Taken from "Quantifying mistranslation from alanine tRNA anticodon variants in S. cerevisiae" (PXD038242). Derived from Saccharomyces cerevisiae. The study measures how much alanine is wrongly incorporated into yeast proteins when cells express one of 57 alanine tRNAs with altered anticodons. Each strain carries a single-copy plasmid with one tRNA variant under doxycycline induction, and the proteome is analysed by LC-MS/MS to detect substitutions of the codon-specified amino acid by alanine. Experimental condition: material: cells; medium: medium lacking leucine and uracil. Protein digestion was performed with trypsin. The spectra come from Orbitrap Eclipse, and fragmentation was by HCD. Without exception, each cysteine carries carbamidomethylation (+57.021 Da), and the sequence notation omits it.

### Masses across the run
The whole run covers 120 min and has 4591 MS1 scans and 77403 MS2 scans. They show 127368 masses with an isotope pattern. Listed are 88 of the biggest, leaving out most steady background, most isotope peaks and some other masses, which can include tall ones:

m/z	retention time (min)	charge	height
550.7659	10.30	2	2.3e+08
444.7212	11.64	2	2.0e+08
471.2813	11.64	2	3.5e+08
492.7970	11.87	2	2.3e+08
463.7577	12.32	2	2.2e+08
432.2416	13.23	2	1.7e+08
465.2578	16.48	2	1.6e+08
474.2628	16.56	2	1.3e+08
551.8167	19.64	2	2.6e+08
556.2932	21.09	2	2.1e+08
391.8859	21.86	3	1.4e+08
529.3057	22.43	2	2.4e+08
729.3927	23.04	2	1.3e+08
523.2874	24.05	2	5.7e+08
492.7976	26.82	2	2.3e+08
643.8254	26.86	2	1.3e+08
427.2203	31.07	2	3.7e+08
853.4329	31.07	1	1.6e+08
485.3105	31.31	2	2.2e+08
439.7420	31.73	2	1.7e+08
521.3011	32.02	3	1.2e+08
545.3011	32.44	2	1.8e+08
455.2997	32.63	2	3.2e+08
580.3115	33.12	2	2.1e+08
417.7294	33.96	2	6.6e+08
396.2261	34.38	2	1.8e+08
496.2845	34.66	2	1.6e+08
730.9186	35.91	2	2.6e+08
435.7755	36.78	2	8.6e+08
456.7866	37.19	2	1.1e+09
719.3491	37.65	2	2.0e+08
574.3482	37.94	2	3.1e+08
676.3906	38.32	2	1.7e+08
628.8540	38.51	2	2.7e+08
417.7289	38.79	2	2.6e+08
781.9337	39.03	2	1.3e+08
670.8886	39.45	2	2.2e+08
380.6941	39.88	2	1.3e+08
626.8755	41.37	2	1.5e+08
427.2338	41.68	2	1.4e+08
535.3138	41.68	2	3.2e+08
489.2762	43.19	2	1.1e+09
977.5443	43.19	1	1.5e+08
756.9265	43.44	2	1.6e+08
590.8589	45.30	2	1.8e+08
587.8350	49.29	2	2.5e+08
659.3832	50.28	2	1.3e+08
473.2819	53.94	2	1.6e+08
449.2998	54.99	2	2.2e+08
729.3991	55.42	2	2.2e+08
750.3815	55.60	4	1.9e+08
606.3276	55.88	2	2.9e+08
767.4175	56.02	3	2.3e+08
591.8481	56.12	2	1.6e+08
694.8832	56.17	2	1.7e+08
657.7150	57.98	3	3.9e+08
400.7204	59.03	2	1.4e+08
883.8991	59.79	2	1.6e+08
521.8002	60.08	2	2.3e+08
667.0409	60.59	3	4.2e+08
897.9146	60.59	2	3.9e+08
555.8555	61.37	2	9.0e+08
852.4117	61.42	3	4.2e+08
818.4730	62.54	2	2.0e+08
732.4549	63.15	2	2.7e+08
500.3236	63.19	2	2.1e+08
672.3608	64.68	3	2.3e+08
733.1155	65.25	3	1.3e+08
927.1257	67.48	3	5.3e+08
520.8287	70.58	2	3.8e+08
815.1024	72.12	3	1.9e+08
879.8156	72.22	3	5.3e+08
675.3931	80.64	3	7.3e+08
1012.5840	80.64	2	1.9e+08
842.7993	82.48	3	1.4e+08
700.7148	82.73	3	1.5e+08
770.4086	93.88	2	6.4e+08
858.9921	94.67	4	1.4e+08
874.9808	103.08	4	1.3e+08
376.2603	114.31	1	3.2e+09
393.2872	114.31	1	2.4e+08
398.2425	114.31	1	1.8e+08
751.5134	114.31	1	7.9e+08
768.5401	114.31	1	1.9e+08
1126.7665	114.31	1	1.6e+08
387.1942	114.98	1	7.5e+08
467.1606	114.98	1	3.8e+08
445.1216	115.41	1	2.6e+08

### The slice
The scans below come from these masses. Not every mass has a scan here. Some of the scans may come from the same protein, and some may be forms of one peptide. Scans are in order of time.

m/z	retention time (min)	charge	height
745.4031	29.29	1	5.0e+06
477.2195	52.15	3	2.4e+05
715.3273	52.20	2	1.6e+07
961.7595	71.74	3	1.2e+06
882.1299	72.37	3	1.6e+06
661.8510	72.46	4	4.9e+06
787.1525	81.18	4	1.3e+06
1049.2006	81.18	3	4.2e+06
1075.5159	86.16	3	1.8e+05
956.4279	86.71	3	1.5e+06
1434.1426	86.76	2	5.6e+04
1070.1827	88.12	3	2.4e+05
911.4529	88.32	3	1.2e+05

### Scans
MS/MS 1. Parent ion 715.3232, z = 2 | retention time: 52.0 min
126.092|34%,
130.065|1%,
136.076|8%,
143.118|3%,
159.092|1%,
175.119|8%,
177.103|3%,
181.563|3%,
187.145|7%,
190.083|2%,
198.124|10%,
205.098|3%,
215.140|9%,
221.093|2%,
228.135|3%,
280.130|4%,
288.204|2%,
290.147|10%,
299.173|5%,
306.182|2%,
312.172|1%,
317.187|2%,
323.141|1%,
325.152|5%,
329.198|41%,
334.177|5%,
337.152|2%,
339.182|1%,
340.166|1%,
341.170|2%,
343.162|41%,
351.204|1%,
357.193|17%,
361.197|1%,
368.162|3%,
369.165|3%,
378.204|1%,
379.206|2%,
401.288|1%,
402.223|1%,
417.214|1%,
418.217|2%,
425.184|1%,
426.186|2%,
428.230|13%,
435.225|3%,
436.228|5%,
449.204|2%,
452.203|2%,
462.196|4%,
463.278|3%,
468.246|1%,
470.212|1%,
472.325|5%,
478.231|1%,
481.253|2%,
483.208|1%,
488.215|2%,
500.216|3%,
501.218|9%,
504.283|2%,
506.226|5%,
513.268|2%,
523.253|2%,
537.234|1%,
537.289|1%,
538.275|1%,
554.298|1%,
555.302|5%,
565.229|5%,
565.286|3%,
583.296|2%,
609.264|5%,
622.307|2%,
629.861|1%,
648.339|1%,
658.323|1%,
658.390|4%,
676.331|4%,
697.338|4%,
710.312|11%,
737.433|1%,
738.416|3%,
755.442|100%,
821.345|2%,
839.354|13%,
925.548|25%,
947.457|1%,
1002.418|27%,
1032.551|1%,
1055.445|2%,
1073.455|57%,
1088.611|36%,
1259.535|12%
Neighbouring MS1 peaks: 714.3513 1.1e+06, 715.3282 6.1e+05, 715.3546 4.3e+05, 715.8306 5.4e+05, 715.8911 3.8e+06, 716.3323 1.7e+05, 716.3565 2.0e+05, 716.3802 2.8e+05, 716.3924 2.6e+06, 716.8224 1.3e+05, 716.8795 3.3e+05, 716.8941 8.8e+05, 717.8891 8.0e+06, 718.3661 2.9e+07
Peak labels:
175.12: y1 +R
290.15: y2 +D
462.20: y4 +GD
609.26: y5 +F
710.31: y6 +T
839.35: y7 +E
1002.42: y8 +Y
1073.46: y9 +A
537.23: y9²⁺
1259.54: y10 +W
357.19: b2 +K(ac)W
428.23: b3 +A
821.35: y7-H2O
1055.45: y9-H2O
339.18: b2-H2O
340.17: b2-NH3
143.12: a1
329.20: a2
126.09: imm(K(ac)-NH3)
136.08: imm(Y)
159.09: imm(W)
Likeliest peptide: K(ac)WAYETFGDDR - 0.99

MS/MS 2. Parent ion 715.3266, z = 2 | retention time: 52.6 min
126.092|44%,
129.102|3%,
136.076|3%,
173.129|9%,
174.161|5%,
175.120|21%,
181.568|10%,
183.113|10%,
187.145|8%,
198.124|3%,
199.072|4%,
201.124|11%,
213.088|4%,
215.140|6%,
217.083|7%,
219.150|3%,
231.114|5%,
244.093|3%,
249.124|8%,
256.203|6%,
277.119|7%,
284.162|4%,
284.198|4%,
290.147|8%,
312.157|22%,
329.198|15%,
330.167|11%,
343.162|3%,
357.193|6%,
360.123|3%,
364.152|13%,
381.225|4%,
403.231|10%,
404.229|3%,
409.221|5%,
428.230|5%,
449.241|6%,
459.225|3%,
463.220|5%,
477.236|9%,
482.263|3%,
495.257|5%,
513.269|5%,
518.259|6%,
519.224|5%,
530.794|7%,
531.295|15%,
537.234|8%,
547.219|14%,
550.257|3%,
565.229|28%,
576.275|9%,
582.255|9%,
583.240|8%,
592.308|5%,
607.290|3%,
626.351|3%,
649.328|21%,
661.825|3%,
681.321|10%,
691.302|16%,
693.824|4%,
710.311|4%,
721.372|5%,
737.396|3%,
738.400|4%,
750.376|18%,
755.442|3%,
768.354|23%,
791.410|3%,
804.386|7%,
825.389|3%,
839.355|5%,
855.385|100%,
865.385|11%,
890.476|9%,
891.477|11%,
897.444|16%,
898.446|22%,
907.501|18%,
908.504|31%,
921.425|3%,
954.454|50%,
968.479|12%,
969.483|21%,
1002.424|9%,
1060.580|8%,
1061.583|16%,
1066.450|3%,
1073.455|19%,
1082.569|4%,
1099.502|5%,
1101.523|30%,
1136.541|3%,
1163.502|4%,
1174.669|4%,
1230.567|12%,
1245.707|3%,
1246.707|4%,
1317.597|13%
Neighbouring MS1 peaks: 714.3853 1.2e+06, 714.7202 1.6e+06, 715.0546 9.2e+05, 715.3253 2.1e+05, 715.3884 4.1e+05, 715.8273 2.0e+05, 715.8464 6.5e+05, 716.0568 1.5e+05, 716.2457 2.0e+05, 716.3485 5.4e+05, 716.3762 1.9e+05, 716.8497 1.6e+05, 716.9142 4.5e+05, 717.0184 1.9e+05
The same precursor as scan 1. The peaks in common include scan 1's b3, y1, y2, y6, y7, y8, y9 and y9²⁺.
Peak labels:
175.12: y1 +R
290.15: y2 +D
710.31: y6
839.36: y7 +E
1002.42: y8 +Y
1073.46: y9 +A
537.23: y9²⁺
357.19: b2 +K(ac)W
428.23: b3 +A
329.20: a2
126.09: imm(K(ac)-NH3)
136.08: imm(Y)
Likeliest peptide: K(ac)WAYETFGDDR - 0.90
Likely interfering peptide: LSEFVSSYDLDR/2 at m/z 715.85, with b2 201.12, b3 330.17, y3 403.23, b4 477.24, y4 518.26, y5 681.32, y6 768.35, y7 855.39, y8 954.45, y9 1101.52, y10 1230.57, y11 1317.60

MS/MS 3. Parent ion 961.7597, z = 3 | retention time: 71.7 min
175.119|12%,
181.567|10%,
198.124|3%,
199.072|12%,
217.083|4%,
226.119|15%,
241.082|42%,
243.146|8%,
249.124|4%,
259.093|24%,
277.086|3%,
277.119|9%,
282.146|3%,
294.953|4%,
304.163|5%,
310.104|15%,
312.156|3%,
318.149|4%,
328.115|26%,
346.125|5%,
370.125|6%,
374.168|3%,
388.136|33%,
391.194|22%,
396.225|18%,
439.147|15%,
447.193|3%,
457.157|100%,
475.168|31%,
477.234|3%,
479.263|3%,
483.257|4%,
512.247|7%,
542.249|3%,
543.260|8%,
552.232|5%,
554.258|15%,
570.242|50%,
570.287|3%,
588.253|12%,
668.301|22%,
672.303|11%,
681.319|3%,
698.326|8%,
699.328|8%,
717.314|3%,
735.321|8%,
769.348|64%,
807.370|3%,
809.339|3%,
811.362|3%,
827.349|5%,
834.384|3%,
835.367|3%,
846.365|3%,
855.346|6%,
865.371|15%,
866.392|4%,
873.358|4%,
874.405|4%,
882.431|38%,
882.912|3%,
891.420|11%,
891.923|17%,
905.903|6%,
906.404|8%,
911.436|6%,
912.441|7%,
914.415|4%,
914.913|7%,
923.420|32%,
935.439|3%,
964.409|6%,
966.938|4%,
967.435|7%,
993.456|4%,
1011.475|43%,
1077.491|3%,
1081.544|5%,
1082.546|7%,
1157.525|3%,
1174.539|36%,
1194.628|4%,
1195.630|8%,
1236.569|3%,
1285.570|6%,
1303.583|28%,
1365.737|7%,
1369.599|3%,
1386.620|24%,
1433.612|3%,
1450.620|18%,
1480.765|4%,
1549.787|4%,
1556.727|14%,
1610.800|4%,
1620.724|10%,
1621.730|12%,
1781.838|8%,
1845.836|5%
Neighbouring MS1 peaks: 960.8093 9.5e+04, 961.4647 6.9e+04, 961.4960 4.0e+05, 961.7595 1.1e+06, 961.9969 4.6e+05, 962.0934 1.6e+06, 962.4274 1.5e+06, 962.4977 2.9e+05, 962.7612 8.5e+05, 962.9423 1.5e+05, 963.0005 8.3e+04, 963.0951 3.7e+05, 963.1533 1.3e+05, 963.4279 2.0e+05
Peak labels:
175.12: y1 +R
304.16: y2 +E
391.19: y3 +S
554.26: y4 +Y
668.30: y5 +N
769.35: y6 +T
882.43: y7 +I
1011.48: y8 +E
1174.54: y9 +Y
1303.58: y10 +E
1450.62: y11 +M(ox)
1620.72: y12 +K(ac)
1845.84: y14 +PQ
923.42: y14²⁺
966.94: y15²⁺ +S
259.09: b2 +(ac)-SE
388.14: b3 +E
475.17: b4 +S
588.25: b5 +L
735.32: b6 +F
374.17: y3-NH3
993.46: y8-H2O
1285.57: y10-H2O
1386.62: y11-CH4SO
1556.73: y12-CH4SO
1781.84: y14-CH4SO
891.42: y14-CH4SO²⁺
914.42: y14-H2O²⁺
914.91: y14-NH3²⁺
241.08: b2-H2O
370.13: b3-H2O
457.16: b4-H2O
570.24: b5-H2O
198.12: int PQ-CO
199.07: int ES-H2O
217.08: int ES
226.12: int PQ
249.12: int FE-CO
277.09: int M(ox)E
277.12: int FE
318.15: int K(ac)M(ox)
328.12: int EES-H2O
346.13: int EES
396.23: int PQK(ac)
447.19: int K(ac)M(ox)E
477.23: int ESLF
483.26: int SPQK(ac)
543.26: int PQK(ac)M(ox)
672.30: int PQK(ac)M(ox)E
835.37: int PQK(ac)M(ox)EY
891.92: y14-CH4SO²⁺ M+1
967.44: y15²⁺ M+1
1621.73: y12 M+1
Likeliest peptide: (ac)-SEESLFESSPQK(ac)M(ox)EYEITNYSER - 0.99

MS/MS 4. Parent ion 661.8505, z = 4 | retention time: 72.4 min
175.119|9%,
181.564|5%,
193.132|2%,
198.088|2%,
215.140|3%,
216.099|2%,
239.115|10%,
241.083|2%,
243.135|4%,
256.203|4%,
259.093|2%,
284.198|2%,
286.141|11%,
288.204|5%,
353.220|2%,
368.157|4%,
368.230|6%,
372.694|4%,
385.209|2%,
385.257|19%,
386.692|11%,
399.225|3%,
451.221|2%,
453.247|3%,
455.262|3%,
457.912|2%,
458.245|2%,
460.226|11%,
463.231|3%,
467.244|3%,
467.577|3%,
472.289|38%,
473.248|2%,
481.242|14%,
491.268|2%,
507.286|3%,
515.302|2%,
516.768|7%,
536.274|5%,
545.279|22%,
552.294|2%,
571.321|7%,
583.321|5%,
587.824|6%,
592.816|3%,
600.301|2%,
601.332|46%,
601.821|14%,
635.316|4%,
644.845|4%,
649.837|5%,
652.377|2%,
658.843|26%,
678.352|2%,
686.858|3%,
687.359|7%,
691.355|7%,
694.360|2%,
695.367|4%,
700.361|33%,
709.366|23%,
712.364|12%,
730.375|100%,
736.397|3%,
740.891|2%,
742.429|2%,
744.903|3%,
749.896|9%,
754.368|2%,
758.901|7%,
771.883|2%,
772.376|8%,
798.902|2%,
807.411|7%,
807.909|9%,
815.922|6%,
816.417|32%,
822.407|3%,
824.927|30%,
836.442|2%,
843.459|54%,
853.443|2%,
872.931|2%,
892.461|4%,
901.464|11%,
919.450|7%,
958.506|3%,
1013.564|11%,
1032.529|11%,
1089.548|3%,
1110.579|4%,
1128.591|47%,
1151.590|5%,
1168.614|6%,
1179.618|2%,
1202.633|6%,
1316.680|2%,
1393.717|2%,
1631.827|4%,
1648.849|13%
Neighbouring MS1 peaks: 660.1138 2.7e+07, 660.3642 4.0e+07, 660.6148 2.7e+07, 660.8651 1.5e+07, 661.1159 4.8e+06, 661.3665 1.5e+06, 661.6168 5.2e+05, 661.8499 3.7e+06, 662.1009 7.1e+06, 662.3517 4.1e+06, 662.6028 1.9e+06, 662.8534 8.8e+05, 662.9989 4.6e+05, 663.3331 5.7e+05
Peak labels:
175.12: y1 +R
288.20: y2 +L
385.26: y3 +P
193.13: y3²⁺
472.29: y4 +S
601.33: y5 +E
730.38: y6 +E
843.46: y7 +L
1013.56: y8 +K(ac)
507.29: y8²⁺
1128.59: y9 +D
836.44: y22³⁺
239.12: b2 +HT
368.16: b3 +E
481.24: b4 +L
635.32: b6 +PG
772.38: b7 +H
386.69: b7²⁺
919.45: b8 +F
460.23: b8²⁺
1032.53: b9 +I
516.77: b9²⁺
1089.55: b10 +G
545.28: b10²⁺
1202.63: b11 +L
601.82: b11²⁺
1316.68: b12 +N
658.84: b12²⁺
709.37: b13²⁺ +T
473.25: b13³⁺
758.90: b14²⁺ +V
1631.83: b15 +D
816.42: b15²⁺
901.46: b16²⁺ +K(ac)
368.23: y3-NH3
455.26: y4-NH3
583.32: y5-H2O
712.36: y6-H2O
1110.58: y9-H2O
463.23: b4-H2O
754.37: b7-H2O
451.22: b8-H2O²⁺
536.27: b10-H2O²⁺
592.82: b11-H2O²⁺
649.84: b12-H2O²⁺
700.36: b13-H2O²⁺
749.90: b14-H2O²⁺
807.41: b15-H2O²⁺
807.91: b15-NH3²⁺
892.46: b16-H2O²⁺
453.25: a4
198.09: int NT-H2O
215.14: int EL-CO
216.10: int NT
241.08: int EE-H2O
243.14: int EL
256.20: int K(ac)L-CO
259.09: int EE
284.20: int K(ac)L
286.14: int DK(ac)
385.21: int VDK(ac)
399.23: int DK(ac)L
552.29: int PGHFI
Likeliest peptide: HTELPGHFIGLNTVDK(ac)LEESPLR - 0.99

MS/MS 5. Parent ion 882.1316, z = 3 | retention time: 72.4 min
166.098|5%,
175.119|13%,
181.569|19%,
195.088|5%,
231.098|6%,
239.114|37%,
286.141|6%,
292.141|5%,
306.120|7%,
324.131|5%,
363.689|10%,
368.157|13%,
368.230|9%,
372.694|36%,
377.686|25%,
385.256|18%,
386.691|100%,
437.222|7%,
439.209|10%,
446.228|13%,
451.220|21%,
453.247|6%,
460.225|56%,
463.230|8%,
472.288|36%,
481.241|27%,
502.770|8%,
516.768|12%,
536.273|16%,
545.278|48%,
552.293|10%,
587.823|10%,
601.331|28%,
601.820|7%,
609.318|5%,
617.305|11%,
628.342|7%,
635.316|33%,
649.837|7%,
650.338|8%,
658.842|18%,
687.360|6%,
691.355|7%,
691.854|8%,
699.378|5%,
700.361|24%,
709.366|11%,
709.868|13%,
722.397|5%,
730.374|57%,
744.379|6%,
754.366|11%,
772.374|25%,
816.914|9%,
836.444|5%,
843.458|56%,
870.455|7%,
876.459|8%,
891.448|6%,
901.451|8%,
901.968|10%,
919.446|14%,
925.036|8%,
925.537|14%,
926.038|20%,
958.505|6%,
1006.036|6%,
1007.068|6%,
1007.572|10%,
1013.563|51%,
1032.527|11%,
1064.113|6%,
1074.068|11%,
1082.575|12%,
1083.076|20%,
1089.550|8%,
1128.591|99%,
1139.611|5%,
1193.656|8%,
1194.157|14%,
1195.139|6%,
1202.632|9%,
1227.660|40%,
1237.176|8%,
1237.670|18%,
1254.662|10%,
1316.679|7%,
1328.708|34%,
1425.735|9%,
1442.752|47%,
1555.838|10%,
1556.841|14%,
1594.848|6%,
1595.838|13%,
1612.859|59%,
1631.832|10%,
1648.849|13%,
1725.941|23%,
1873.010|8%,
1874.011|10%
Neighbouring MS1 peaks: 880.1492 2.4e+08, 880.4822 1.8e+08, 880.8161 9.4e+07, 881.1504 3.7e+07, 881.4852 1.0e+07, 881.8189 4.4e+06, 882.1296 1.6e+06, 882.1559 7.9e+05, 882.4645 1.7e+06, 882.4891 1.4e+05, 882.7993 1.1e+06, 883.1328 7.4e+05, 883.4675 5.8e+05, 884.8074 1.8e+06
The same neutral mass as scan 4, at another charge and at about the same time. Shared peaks include scan 4's y3, y4, y5, y6, y7, y8, y9 and y22³⁺.
Peak labels:
175.12: y1 +R
385.26: y3 +PL
472.29: y4 +S
601.33: y5 +E
730.37: y6 +E
843.46: y7 +L
1013.56: y8 +K(ac)
1128.59: y9 +D
1227.66: y10 +V
1328.71: y11 +T
1442.75: y12 +N
1555.84: y13 +L
1612.86: y14 +G
1725.94: y15 +I
1873.01: y16 +F
1082.58: y19²⁺ +PGH
836.44: y22³⁺ +TEL
239.11: b2 +HT
368.16: b3 +E
481.24: b4 +L
635.32: b6 +PG
772.37: b7 +H
386.69: b7²⁺
919.45: b8 +F
460.23: b8²⁺
1032.53: b9 +I
516.77: b9²⁺
1089.55: b10 +G
545.28: b10²⁺
1202.63: b11 +L
601.82: b11²⁺
1316.68: b12 +N
658.84: b12²⁺
709.37: b13²⁺ +T
1631.83: b15 +VD
368.23: y3-NH3
1425.74: y12-NH3
1594.85: y14-H2O
1595.84: y14-NH3
1074.07: y19-NH3²⁺
463.23: b4-H2O
617.31: b6-H2O
754.37: b7-H2O
377.69: b7-H2O²⁺
451.22: b8-H2O²⁺
536.27: b10-H2O²⁺
649.84: b12-H2O²⁺
700.36: b13-H2O²⁺
453.25: a4
744.38: a7
891.45: a8
876.46: parent-NH3³⁺
195.09: int GH
231.10: int TE
286.14: int DK(ac)
292.14: int PGH
439.21: int PGHF
552.29: int PGHFI
609.32: int PGHFIG
650.34: b12-H2O²⁺ M+1
709.87: b13²⁺ M+1
1083.08: y19²⁺ M+1
1556.84: y13 M+1
1874.01: y16 M+1
Likeliest peptide: HTELPGHFIGLNTVDK(ac)LEESPLR - 0.99

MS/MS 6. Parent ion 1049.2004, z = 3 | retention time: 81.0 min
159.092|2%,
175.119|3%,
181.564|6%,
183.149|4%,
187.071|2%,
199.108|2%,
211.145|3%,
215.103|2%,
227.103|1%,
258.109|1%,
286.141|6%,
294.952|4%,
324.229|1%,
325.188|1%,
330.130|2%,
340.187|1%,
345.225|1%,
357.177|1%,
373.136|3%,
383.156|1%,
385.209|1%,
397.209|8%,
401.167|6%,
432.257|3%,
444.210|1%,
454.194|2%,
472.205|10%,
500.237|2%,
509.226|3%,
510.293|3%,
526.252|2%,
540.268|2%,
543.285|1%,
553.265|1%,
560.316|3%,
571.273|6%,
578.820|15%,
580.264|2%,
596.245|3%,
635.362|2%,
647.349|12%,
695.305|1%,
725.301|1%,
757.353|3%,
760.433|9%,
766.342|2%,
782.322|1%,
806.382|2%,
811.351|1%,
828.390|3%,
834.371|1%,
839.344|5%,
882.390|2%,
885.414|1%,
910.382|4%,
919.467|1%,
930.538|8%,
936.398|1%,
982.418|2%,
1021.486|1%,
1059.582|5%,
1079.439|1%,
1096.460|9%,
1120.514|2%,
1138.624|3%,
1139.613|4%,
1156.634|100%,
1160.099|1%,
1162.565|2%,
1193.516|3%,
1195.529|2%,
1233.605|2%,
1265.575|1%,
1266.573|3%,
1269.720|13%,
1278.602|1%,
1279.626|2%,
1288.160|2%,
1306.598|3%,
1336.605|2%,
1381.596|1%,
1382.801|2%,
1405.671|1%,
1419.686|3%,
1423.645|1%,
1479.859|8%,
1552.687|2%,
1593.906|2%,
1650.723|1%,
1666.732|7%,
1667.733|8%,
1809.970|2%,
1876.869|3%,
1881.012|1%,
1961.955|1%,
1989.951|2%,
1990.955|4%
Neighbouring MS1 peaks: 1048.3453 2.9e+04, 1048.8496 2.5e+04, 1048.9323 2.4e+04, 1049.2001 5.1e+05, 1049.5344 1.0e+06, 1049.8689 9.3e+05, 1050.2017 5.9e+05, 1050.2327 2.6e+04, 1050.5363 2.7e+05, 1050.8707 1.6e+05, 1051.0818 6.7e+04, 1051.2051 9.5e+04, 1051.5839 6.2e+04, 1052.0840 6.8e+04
Peak labels:
175.12: y1 +R
345.23: y2 +K(ac)
432.26: y3 +S
560.32: y4 +Q
647.35: y5 +S
760.43: y6 +L
930.54: y7 +K(ac)
1059.58: y8 +E
1156.63: y9 +P
578.82: y9²⁺
1269.72: y10 +L
635.36: y10²⁺
1382.80: y11 +L
1479.86: y12 +P
1593.91: y13 +N
1809.97: y15 +SE
1881.01: y16 +A
1288.16: y22²⁺
187.07: b2 +AD
286.14: b3 +V
401.17: b4 +D
472.21: b5 +A
571.27: b6 +V
757.35: b7 +W
828.39: b8 +A
885.41: b9 +G
1265.58: b12 +WGH
1336.61: b13 +A
1423.65: b14 +S
1552.69: b15 +E
1666.73: b16 +N
882.39: b17²⁺ +P
1876.87: b18 +L
1989.95: b19 +L
543.29: y4-NH3
1138.62: y9-H2O
1139.61: y9-NH3
383.16: b4-H2O
454.19: b5-H2O
553.27: b6-H2O
444.21: a5
1961.96: a19
183.15: int PL-CO
199.11: int PE-CO
211.15: int PL
215.10: int DV
227.10: int PE
324.23: int PLL
325.19: int NPL
330.13: int DVD
340.19: int LPE
385.21: int VDAV
397.21: int PEK(ac)
510.29: int LPEK(ac)
159.09: imm(W)
1667.73: b16 M+1
1990.96: b19 M+1
Likeliest peptide: ADVDAVWAGWGHASENPLLPEK(ac)LSQSK(ac)R - 0.90

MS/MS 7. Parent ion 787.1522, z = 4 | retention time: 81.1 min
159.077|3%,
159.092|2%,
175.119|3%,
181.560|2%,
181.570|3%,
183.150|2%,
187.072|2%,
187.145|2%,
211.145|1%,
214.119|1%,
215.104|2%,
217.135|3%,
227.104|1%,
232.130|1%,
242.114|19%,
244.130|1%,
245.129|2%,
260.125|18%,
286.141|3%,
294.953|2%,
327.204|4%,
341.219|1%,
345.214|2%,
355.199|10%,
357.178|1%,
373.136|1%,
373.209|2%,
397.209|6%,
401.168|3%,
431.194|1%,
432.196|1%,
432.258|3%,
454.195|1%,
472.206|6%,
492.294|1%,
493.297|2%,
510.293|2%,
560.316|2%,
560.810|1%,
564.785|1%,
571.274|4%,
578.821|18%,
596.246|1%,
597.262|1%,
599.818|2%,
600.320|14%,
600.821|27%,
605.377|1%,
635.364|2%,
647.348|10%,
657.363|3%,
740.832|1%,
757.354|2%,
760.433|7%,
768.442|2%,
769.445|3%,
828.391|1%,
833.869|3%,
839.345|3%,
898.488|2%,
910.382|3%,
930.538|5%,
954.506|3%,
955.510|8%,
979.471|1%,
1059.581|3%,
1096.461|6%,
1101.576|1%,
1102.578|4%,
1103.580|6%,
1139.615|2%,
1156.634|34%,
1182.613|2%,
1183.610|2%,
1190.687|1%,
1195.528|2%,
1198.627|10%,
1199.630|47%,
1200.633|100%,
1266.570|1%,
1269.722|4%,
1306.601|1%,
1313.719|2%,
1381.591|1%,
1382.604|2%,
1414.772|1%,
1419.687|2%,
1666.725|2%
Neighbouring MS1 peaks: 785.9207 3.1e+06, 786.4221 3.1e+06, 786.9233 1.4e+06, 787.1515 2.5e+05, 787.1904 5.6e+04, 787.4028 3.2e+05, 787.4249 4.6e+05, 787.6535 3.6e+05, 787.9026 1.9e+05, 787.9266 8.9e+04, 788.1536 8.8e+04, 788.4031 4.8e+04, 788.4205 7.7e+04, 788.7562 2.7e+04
The same neutral mass as scan 6, at another charge and at about the same time. Shared peaks include scan 6's y5, y6, y7, y8, y9, y9²⁺, y10 and y10²⁺.
Peak labels:
175.12: y1 +R
432.26: y3 +SK(ac)
560.32: y4 +Q
647.35: y5 +S
760.43: y6 +L
930.54: y7 +K(ac)
1059.58: y8 +E
1156.63: y9 +P
578.82: y9²⁺
1269.72: y10 +L
635.36: y10²⁺
187.07: b2 +AD
286.14: b3 +V
401.17: b4 +D
472.21: b5 +A
571.27: b6 +V
757.35: b7 +W
828.39: b8 +A
1666.73: b16
833.87: b16²⁺
1139.62: y9-NH3
454.20: b5-H2O
159.08: a2
397.21: int PEK(ac)
510.29: int LPEK(ac)
159.09: imm(W)
Likeliest peptide: ADVDAVWAGWGHASENPLLPEK(ac)LSQSK(ac)R - 0.90

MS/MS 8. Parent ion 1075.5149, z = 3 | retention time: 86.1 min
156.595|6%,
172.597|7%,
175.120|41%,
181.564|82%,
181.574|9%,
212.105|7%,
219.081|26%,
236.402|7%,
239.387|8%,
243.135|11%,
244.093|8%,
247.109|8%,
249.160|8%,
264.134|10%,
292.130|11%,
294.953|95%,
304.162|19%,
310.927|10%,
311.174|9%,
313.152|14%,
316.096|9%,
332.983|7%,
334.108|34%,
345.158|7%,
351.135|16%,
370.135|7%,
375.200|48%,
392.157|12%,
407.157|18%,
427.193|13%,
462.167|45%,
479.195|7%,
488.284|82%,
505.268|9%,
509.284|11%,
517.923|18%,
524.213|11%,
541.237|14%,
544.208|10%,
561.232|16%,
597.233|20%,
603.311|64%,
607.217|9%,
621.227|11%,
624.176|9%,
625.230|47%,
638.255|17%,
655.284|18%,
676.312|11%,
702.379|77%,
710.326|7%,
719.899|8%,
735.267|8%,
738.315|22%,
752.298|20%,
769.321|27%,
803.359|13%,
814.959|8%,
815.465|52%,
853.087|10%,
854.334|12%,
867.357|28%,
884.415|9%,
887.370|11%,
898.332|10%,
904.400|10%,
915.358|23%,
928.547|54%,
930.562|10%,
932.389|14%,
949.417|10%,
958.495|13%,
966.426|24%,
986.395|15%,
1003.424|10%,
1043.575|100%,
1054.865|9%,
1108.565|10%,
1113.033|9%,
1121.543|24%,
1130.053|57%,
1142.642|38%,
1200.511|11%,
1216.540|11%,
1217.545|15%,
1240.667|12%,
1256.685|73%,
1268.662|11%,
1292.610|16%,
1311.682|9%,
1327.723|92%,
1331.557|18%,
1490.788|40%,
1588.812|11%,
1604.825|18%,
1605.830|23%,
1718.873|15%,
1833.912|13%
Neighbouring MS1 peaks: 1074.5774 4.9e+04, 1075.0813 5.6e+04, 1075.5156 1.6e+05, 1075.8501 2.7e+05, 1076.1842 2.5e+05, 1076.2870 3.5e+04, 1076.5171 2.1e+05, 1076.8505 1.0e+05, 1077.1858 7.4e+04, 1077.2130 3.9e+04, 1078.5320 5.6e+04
Peak labels:
175.12: y1 +R
304.16: y2 +E
375.20: y3 +A
488.28: y4 +I
603.31: y5 +D
702.38: y6 +V
815.47: y7 +I
928.55: y8 +L
1043.58: y9 +D
1142.64: y10 +V
1256.69: y11 +N
1327.72: y12 +A
1490.79: y13 +Y
1604.83: y14 +N
1718.87: y15 +N
1130.05: y21²⁺
219.08: b2 +M(ox)A
334.11: b3 +D
462.17: b4 +Q
625.23: b5 +Y
738.32: b6 +I
867.36: b7 +E
966.43: b8 +V
1121.54: y21-NH3²⁺
316.10: b3-H2O
561.23: b5-CH4SO
607.22: b5-H2O
803.36: b7-CH4SO
597.23: a5
212.11: int PGG
243.14: int IE
244.09: int DQ
264.13: int QY-CO
292.13: int QY
311.17: int VPGG
313.15: int PGGT
392.16: int NNY
407.16: int DQY
427.19: int PGGTN
505.27: int YIEV
541.24: int PGGTNN
1605.83: y14 M+1
Likeliest peptide: M(ox)ADQYIEVPGGTNNNNYANVDLIVDIAER - 0.99

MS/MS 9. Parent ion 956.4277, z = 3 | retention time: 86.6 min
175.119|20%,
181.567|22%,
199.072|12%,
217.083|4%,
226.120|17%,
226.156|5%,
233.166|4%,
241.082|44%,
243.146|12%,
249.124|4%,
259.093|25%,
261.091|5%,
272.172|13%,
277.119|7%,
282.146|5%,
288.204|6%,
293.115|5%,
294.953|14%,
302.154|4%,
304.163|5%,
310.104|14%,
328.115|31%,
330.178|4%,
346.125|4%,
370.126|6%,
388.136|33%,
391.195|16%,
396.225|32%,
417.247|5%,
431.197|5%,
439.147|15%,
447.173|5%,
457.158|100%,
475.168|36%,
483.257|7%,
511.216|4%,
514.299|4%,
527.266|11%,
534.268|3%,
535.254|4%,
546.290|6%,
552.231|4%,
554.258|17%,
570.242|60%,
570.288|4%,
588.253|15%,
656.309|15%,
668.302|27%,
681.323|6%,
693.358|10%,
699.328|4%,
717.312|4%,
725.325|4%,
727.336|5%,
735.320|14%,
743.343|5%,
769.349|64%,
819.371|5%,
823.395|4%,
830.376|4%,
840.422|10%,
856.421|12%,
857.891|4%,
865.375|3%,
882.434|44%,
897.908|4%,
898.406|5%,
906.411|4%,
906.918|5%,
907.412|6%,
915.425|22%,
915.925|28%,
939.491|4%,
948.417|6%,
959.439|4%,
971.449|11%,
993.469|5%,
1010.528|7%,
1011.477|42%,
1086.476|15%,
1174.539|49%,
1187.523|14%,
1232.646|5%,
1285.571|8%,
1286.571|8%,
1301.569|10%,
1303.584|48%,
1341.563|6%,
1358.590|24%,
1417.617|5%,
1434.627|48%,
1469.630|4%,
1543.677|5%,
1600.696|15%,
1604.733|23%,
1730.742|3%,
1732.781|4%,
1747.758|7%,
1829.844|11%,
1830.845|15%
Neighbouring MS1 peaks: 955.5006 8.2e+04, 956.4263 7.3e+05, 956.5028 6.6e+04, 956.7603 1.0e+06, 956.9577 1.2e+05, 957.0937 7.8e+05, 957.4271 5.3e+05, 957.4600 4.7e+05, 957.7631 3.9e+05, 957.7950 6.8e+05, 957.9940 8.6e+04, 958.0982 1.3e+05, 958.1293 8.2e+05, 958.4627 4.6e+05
Against scan 3, the neutral mass is about 16.00 Da lighter. The peaks in common include scan 3's y3, y4, y5, y6, y7, y8, y9 and y10. Moved by the same mass, divided by the ion's charge: scan 3's y11 to 1434.63, y12 to 1604.73, y14 to 1829.84, y14²⁺ to 915.43.
Peak labels:
175.12: y1 +R
304.16: y2 +E
391.20: y3 +S
554.26: y4 +Y
668.30: y5 +N
769.35: y6 +T
882.43: y7 +I
1011.48: y8 +E
1174.54: y9 +Y
1303.58: y10 +E
1434.63: y11 +M
1604.73: y12 +K(ac)
1732.78: y13 +Q
1829.84: y14 +P
915.43: y14²⁺
259.09: b2 +(ac)-SE
388.14: b3 +E
475.17: b4 +S
588.25: b5 +L
735.32: b6 +F
993.47: y8-H2O
1285.57: y10-H2O
857.89: y13-H2O²⁺
906.41: y14-H2O²⁺
906.92: y14-NH3²⁺
241.08: b2-H2O
370.13: b3-H2O
457.16: b4-H2O
570.24: b5-H2O
447.17: a4
199.07: int ES-H2O
217.08: int ES
226.12: int PQ
249.12: int FE-CO
261.09: int ME
277.12: int FE
293.12: int EY
302.15: int K(ac)M
328.12: int EES-H2O
346.13: int EES
396.23: int PQK(ac)
431.20: int K(ac)ME
483.26: int SPQK(ac)
527.27: int PQK(ac)M
656.31: int PQK(ac)ME
819.37: int PQK(ac)MEY
907.41: y14-NH3²⁺ M+1
915.93: y14²⁺ M+1
1286.57: y10-H2O M+1
1830.85: y14 M+1
Likeliest peptide: (ac)-SEESLFESSPQK(ac)MEYEITNYSER - 0.99

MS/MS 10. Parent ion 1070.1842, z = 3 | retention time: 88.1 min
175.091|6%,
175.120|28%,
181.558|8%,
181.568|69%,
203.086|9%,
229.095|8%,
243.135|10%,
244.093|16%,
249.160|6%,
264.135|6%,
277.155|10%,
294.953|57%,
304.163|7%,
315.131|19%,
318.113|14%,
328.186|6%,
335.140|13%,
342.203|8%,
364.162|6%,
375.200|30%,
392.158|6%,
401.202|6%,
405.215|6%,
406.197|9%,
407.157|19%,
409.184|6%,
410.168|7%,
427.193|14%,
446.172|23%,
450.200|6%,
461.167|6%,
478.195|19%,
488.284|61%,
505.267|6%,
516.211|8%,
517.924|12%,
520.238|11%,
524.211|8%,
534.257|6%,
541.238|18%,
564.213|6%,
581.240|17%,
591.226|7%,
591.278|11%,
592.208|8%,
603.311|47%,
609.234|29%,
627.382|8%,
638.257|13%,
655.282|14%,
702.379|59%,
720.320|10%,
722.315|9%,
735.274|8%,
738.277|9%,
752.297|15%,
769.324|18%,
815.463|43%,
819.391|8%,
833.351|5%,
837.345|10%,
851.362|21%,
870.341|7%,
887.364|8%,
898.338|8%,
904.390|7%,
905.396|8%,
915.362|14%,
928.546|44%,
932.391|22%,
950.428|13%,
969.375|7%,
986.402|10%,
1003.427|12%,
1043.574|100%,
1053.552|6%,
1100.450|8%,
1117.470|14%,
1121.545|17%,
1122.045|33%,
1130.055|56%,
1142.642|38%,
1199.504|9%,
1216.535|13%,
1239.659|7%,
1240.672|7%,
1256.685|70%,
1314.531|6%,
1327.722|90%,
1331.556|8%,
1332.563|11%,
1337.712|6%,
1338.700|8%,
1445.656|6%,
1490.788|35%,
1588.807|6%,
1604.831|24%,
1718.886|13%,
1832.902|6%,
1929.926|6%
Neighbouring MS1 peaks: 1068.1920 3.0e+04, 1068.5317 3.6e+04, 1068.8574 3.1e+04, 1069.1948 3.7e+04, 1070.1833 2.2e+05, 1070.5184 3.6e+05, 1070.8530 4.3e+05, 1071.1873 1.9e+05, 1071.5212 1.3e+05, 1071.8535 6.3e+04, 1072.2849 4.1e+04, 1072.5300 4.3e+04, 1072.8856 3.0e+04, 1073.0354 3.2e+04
Against scan 8, the neutral mass is about 15.99 Da lighter. Recurring here: that scan's y9, y10, y11, y12, y13, y14, y15 and y21²⁺. Shifted by that mass: scan 8's b2 to 203.09, b3 to 318.11, b4 to 446.17, b5 to 609.23, b6 to 722.32.
Peak labels:
175.12: y1 +R
304.16: y2 +E
375.20: y3 +A
488.28: y4 +I
603.31: y5 +D
702.38: y6 +V
815.46: y7 +I
928.55: y8 +L
1043.57: y9 +D
1142.64: y10 +V
1256.69: y11 +N
1327.72: y12 +A
1490.79: y13 +Y
1604.83: y14 +N
1718.89: y15 +N
1832.90: y16 +N
1130.06: y21²⁺
203.09: b2 +MA
318.11: b3 +D
446.17: b4 +Q
609.23: b5 +Y
722.32: b6 +I
851.36: b7 +E
950.43: b8 +V
1239.66: y11-NH3
1929.93: y17-NH3
1121.55: y21-NH3²⁺
591.23: b5-H2O
592.21: b5-NH3
833.35: b7-H2O
175.09: a2
581.24: a5
229.10: int NN
243.14: int IE
244.09: int DQ
249.16: int YI-CO
277.16: int YI
315.13: int ADQ
328.19: int VDL
342.20: int IEV
392.16: int NNY
405.22: int QYI
406.20: int YIE
407.16: int DQY
427.19: int PGGTN
478.20: int ADQY
505.27: int YIEV
520.24: int DQYI
534.26: int QYIE
541.24: int PGGTNN
1122.05: y21-NH3²⁺ M+1
1240.67: y11-NH3 M+1
Likeliest peptide: MADQYIEVPGGTNNNNYANVDLIVDIAER - 0.99

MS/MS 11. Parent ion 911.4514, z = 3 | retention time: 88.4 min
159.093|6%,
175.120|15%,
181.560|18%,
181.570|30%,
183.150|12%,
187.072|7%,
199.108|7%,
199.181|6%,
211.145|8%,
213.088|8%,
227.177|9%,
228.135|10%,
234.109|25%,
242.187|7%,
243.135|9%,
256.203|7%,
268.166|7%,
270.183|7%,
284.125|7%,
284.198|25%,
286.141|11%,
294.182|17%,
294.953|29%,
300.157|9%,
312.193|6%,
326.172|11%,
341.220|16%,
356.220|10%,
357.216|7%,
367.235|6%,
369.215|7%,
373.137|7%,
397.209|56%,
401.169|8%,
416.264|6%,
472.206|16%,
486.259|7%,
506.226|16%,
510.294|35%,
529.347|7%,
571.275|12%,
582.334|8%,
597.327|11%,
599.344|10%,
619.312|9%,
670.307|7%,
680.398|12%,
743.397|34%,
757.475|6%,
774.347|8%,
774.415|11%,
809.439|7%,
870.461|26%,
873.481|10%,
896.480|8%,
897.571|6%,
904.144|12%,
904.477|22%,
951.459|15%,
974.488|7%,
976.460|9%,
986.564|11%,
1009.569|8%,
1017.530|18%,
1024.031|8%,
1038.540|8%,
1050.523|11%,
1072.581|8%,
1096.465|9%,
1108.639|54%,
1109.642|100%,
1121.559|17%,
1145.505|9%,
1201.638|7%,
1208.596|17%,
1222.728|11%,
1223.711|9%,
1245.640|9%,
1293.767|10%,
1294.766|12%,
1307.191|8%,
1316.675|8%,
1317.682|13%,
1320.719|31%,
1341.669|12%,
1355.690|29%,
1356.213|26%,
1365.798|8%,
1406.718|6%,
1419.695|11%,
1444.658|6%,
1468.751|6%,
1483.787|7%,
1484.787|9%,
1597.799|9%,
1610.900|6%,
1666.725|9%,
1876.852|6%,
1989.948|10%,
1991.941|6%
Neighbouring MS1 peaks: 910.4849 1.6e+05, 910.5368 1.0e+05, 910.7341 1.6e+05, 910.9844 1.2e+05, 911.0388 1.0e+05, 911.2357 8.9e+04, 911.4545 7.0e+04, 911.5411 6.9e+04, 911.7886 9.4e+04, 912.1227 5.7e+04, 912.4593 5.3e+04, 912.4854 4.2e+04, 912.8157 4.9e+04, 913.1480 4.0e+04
Compared with scan 6, the neutral mass is about 413.25 Da lighter. The peaks in common include that scan's b2, b3, b4, b5, b6, b16 and b19. Shifted by that mass: that scan's y9 to 743.40 (y6 here).
Peak labels:
234.11: y2 +SQ
743.40: y6
187.07: b2 +AD
286.14: b3 +V
401.17: b4 +D
472.21: b5 +A
571.28: b6 +V
1666.73: b16
1989.95: b19 +PLL
159.09: imm(W)
Likeliest peptide: ADVDAVWAGWGHASENPLLPEK(ac)LSQ - 0.90

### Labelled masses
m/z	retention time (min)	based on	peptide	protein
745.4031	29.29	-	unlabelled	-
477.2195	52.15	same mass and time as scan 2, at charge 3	K(ac)WAYETFGDDR	ACC1
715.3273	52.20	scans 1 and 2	K(ac)WAYETFGDDR	ACC1
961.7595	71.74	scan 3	(ac)-SEESLFESSPQK(ac)M(ox)EYEITNYSER	ACC1
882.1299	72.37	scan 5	HTELPGHFIGLNTVDK(ac)LEESPLR	ACC1
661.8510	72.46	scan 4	HTELPGHFIGLNTVDK(ac)LEESPLR	ACC1
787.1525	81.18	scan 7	ADVDAVWAGWGHASENPLLPEK(ac)LSQSK(ac)R	ACC1
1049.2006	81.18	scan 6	ADVDAVWAGWGHASENPLLPEK(ac)LSQSK(ac)R	ACC1
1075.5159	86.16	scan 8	M(ox)ADQYIEVPGGTNNNNYANVDLIVDIAER	ACC1
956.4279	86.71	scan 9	(ac)-SEESLFESSPQK(ac)MEYEITNYSER	ACC1
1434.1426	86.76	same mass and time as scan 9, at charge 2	(ac)-SEESLFESSPQK(ac)MEYEITNYSER	ACC1
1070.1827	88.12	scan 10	MADQYIEVPGGTNNNNYANVDLIVDIAER	ACC1
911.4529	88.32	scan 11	ADVDAVWAGWGHASENPLLPEK(ac)LSQ	ACC1

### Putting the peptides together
- Scans 1, 2, 3, 4, 5, 6, 7, 8, 9, 10 and 11: 6 peptides of Acetyl-CoA carboxylase (ACC1, Q00955). These scans cover residues 2-47, 80-90 and 112-168 of its 2233 residues.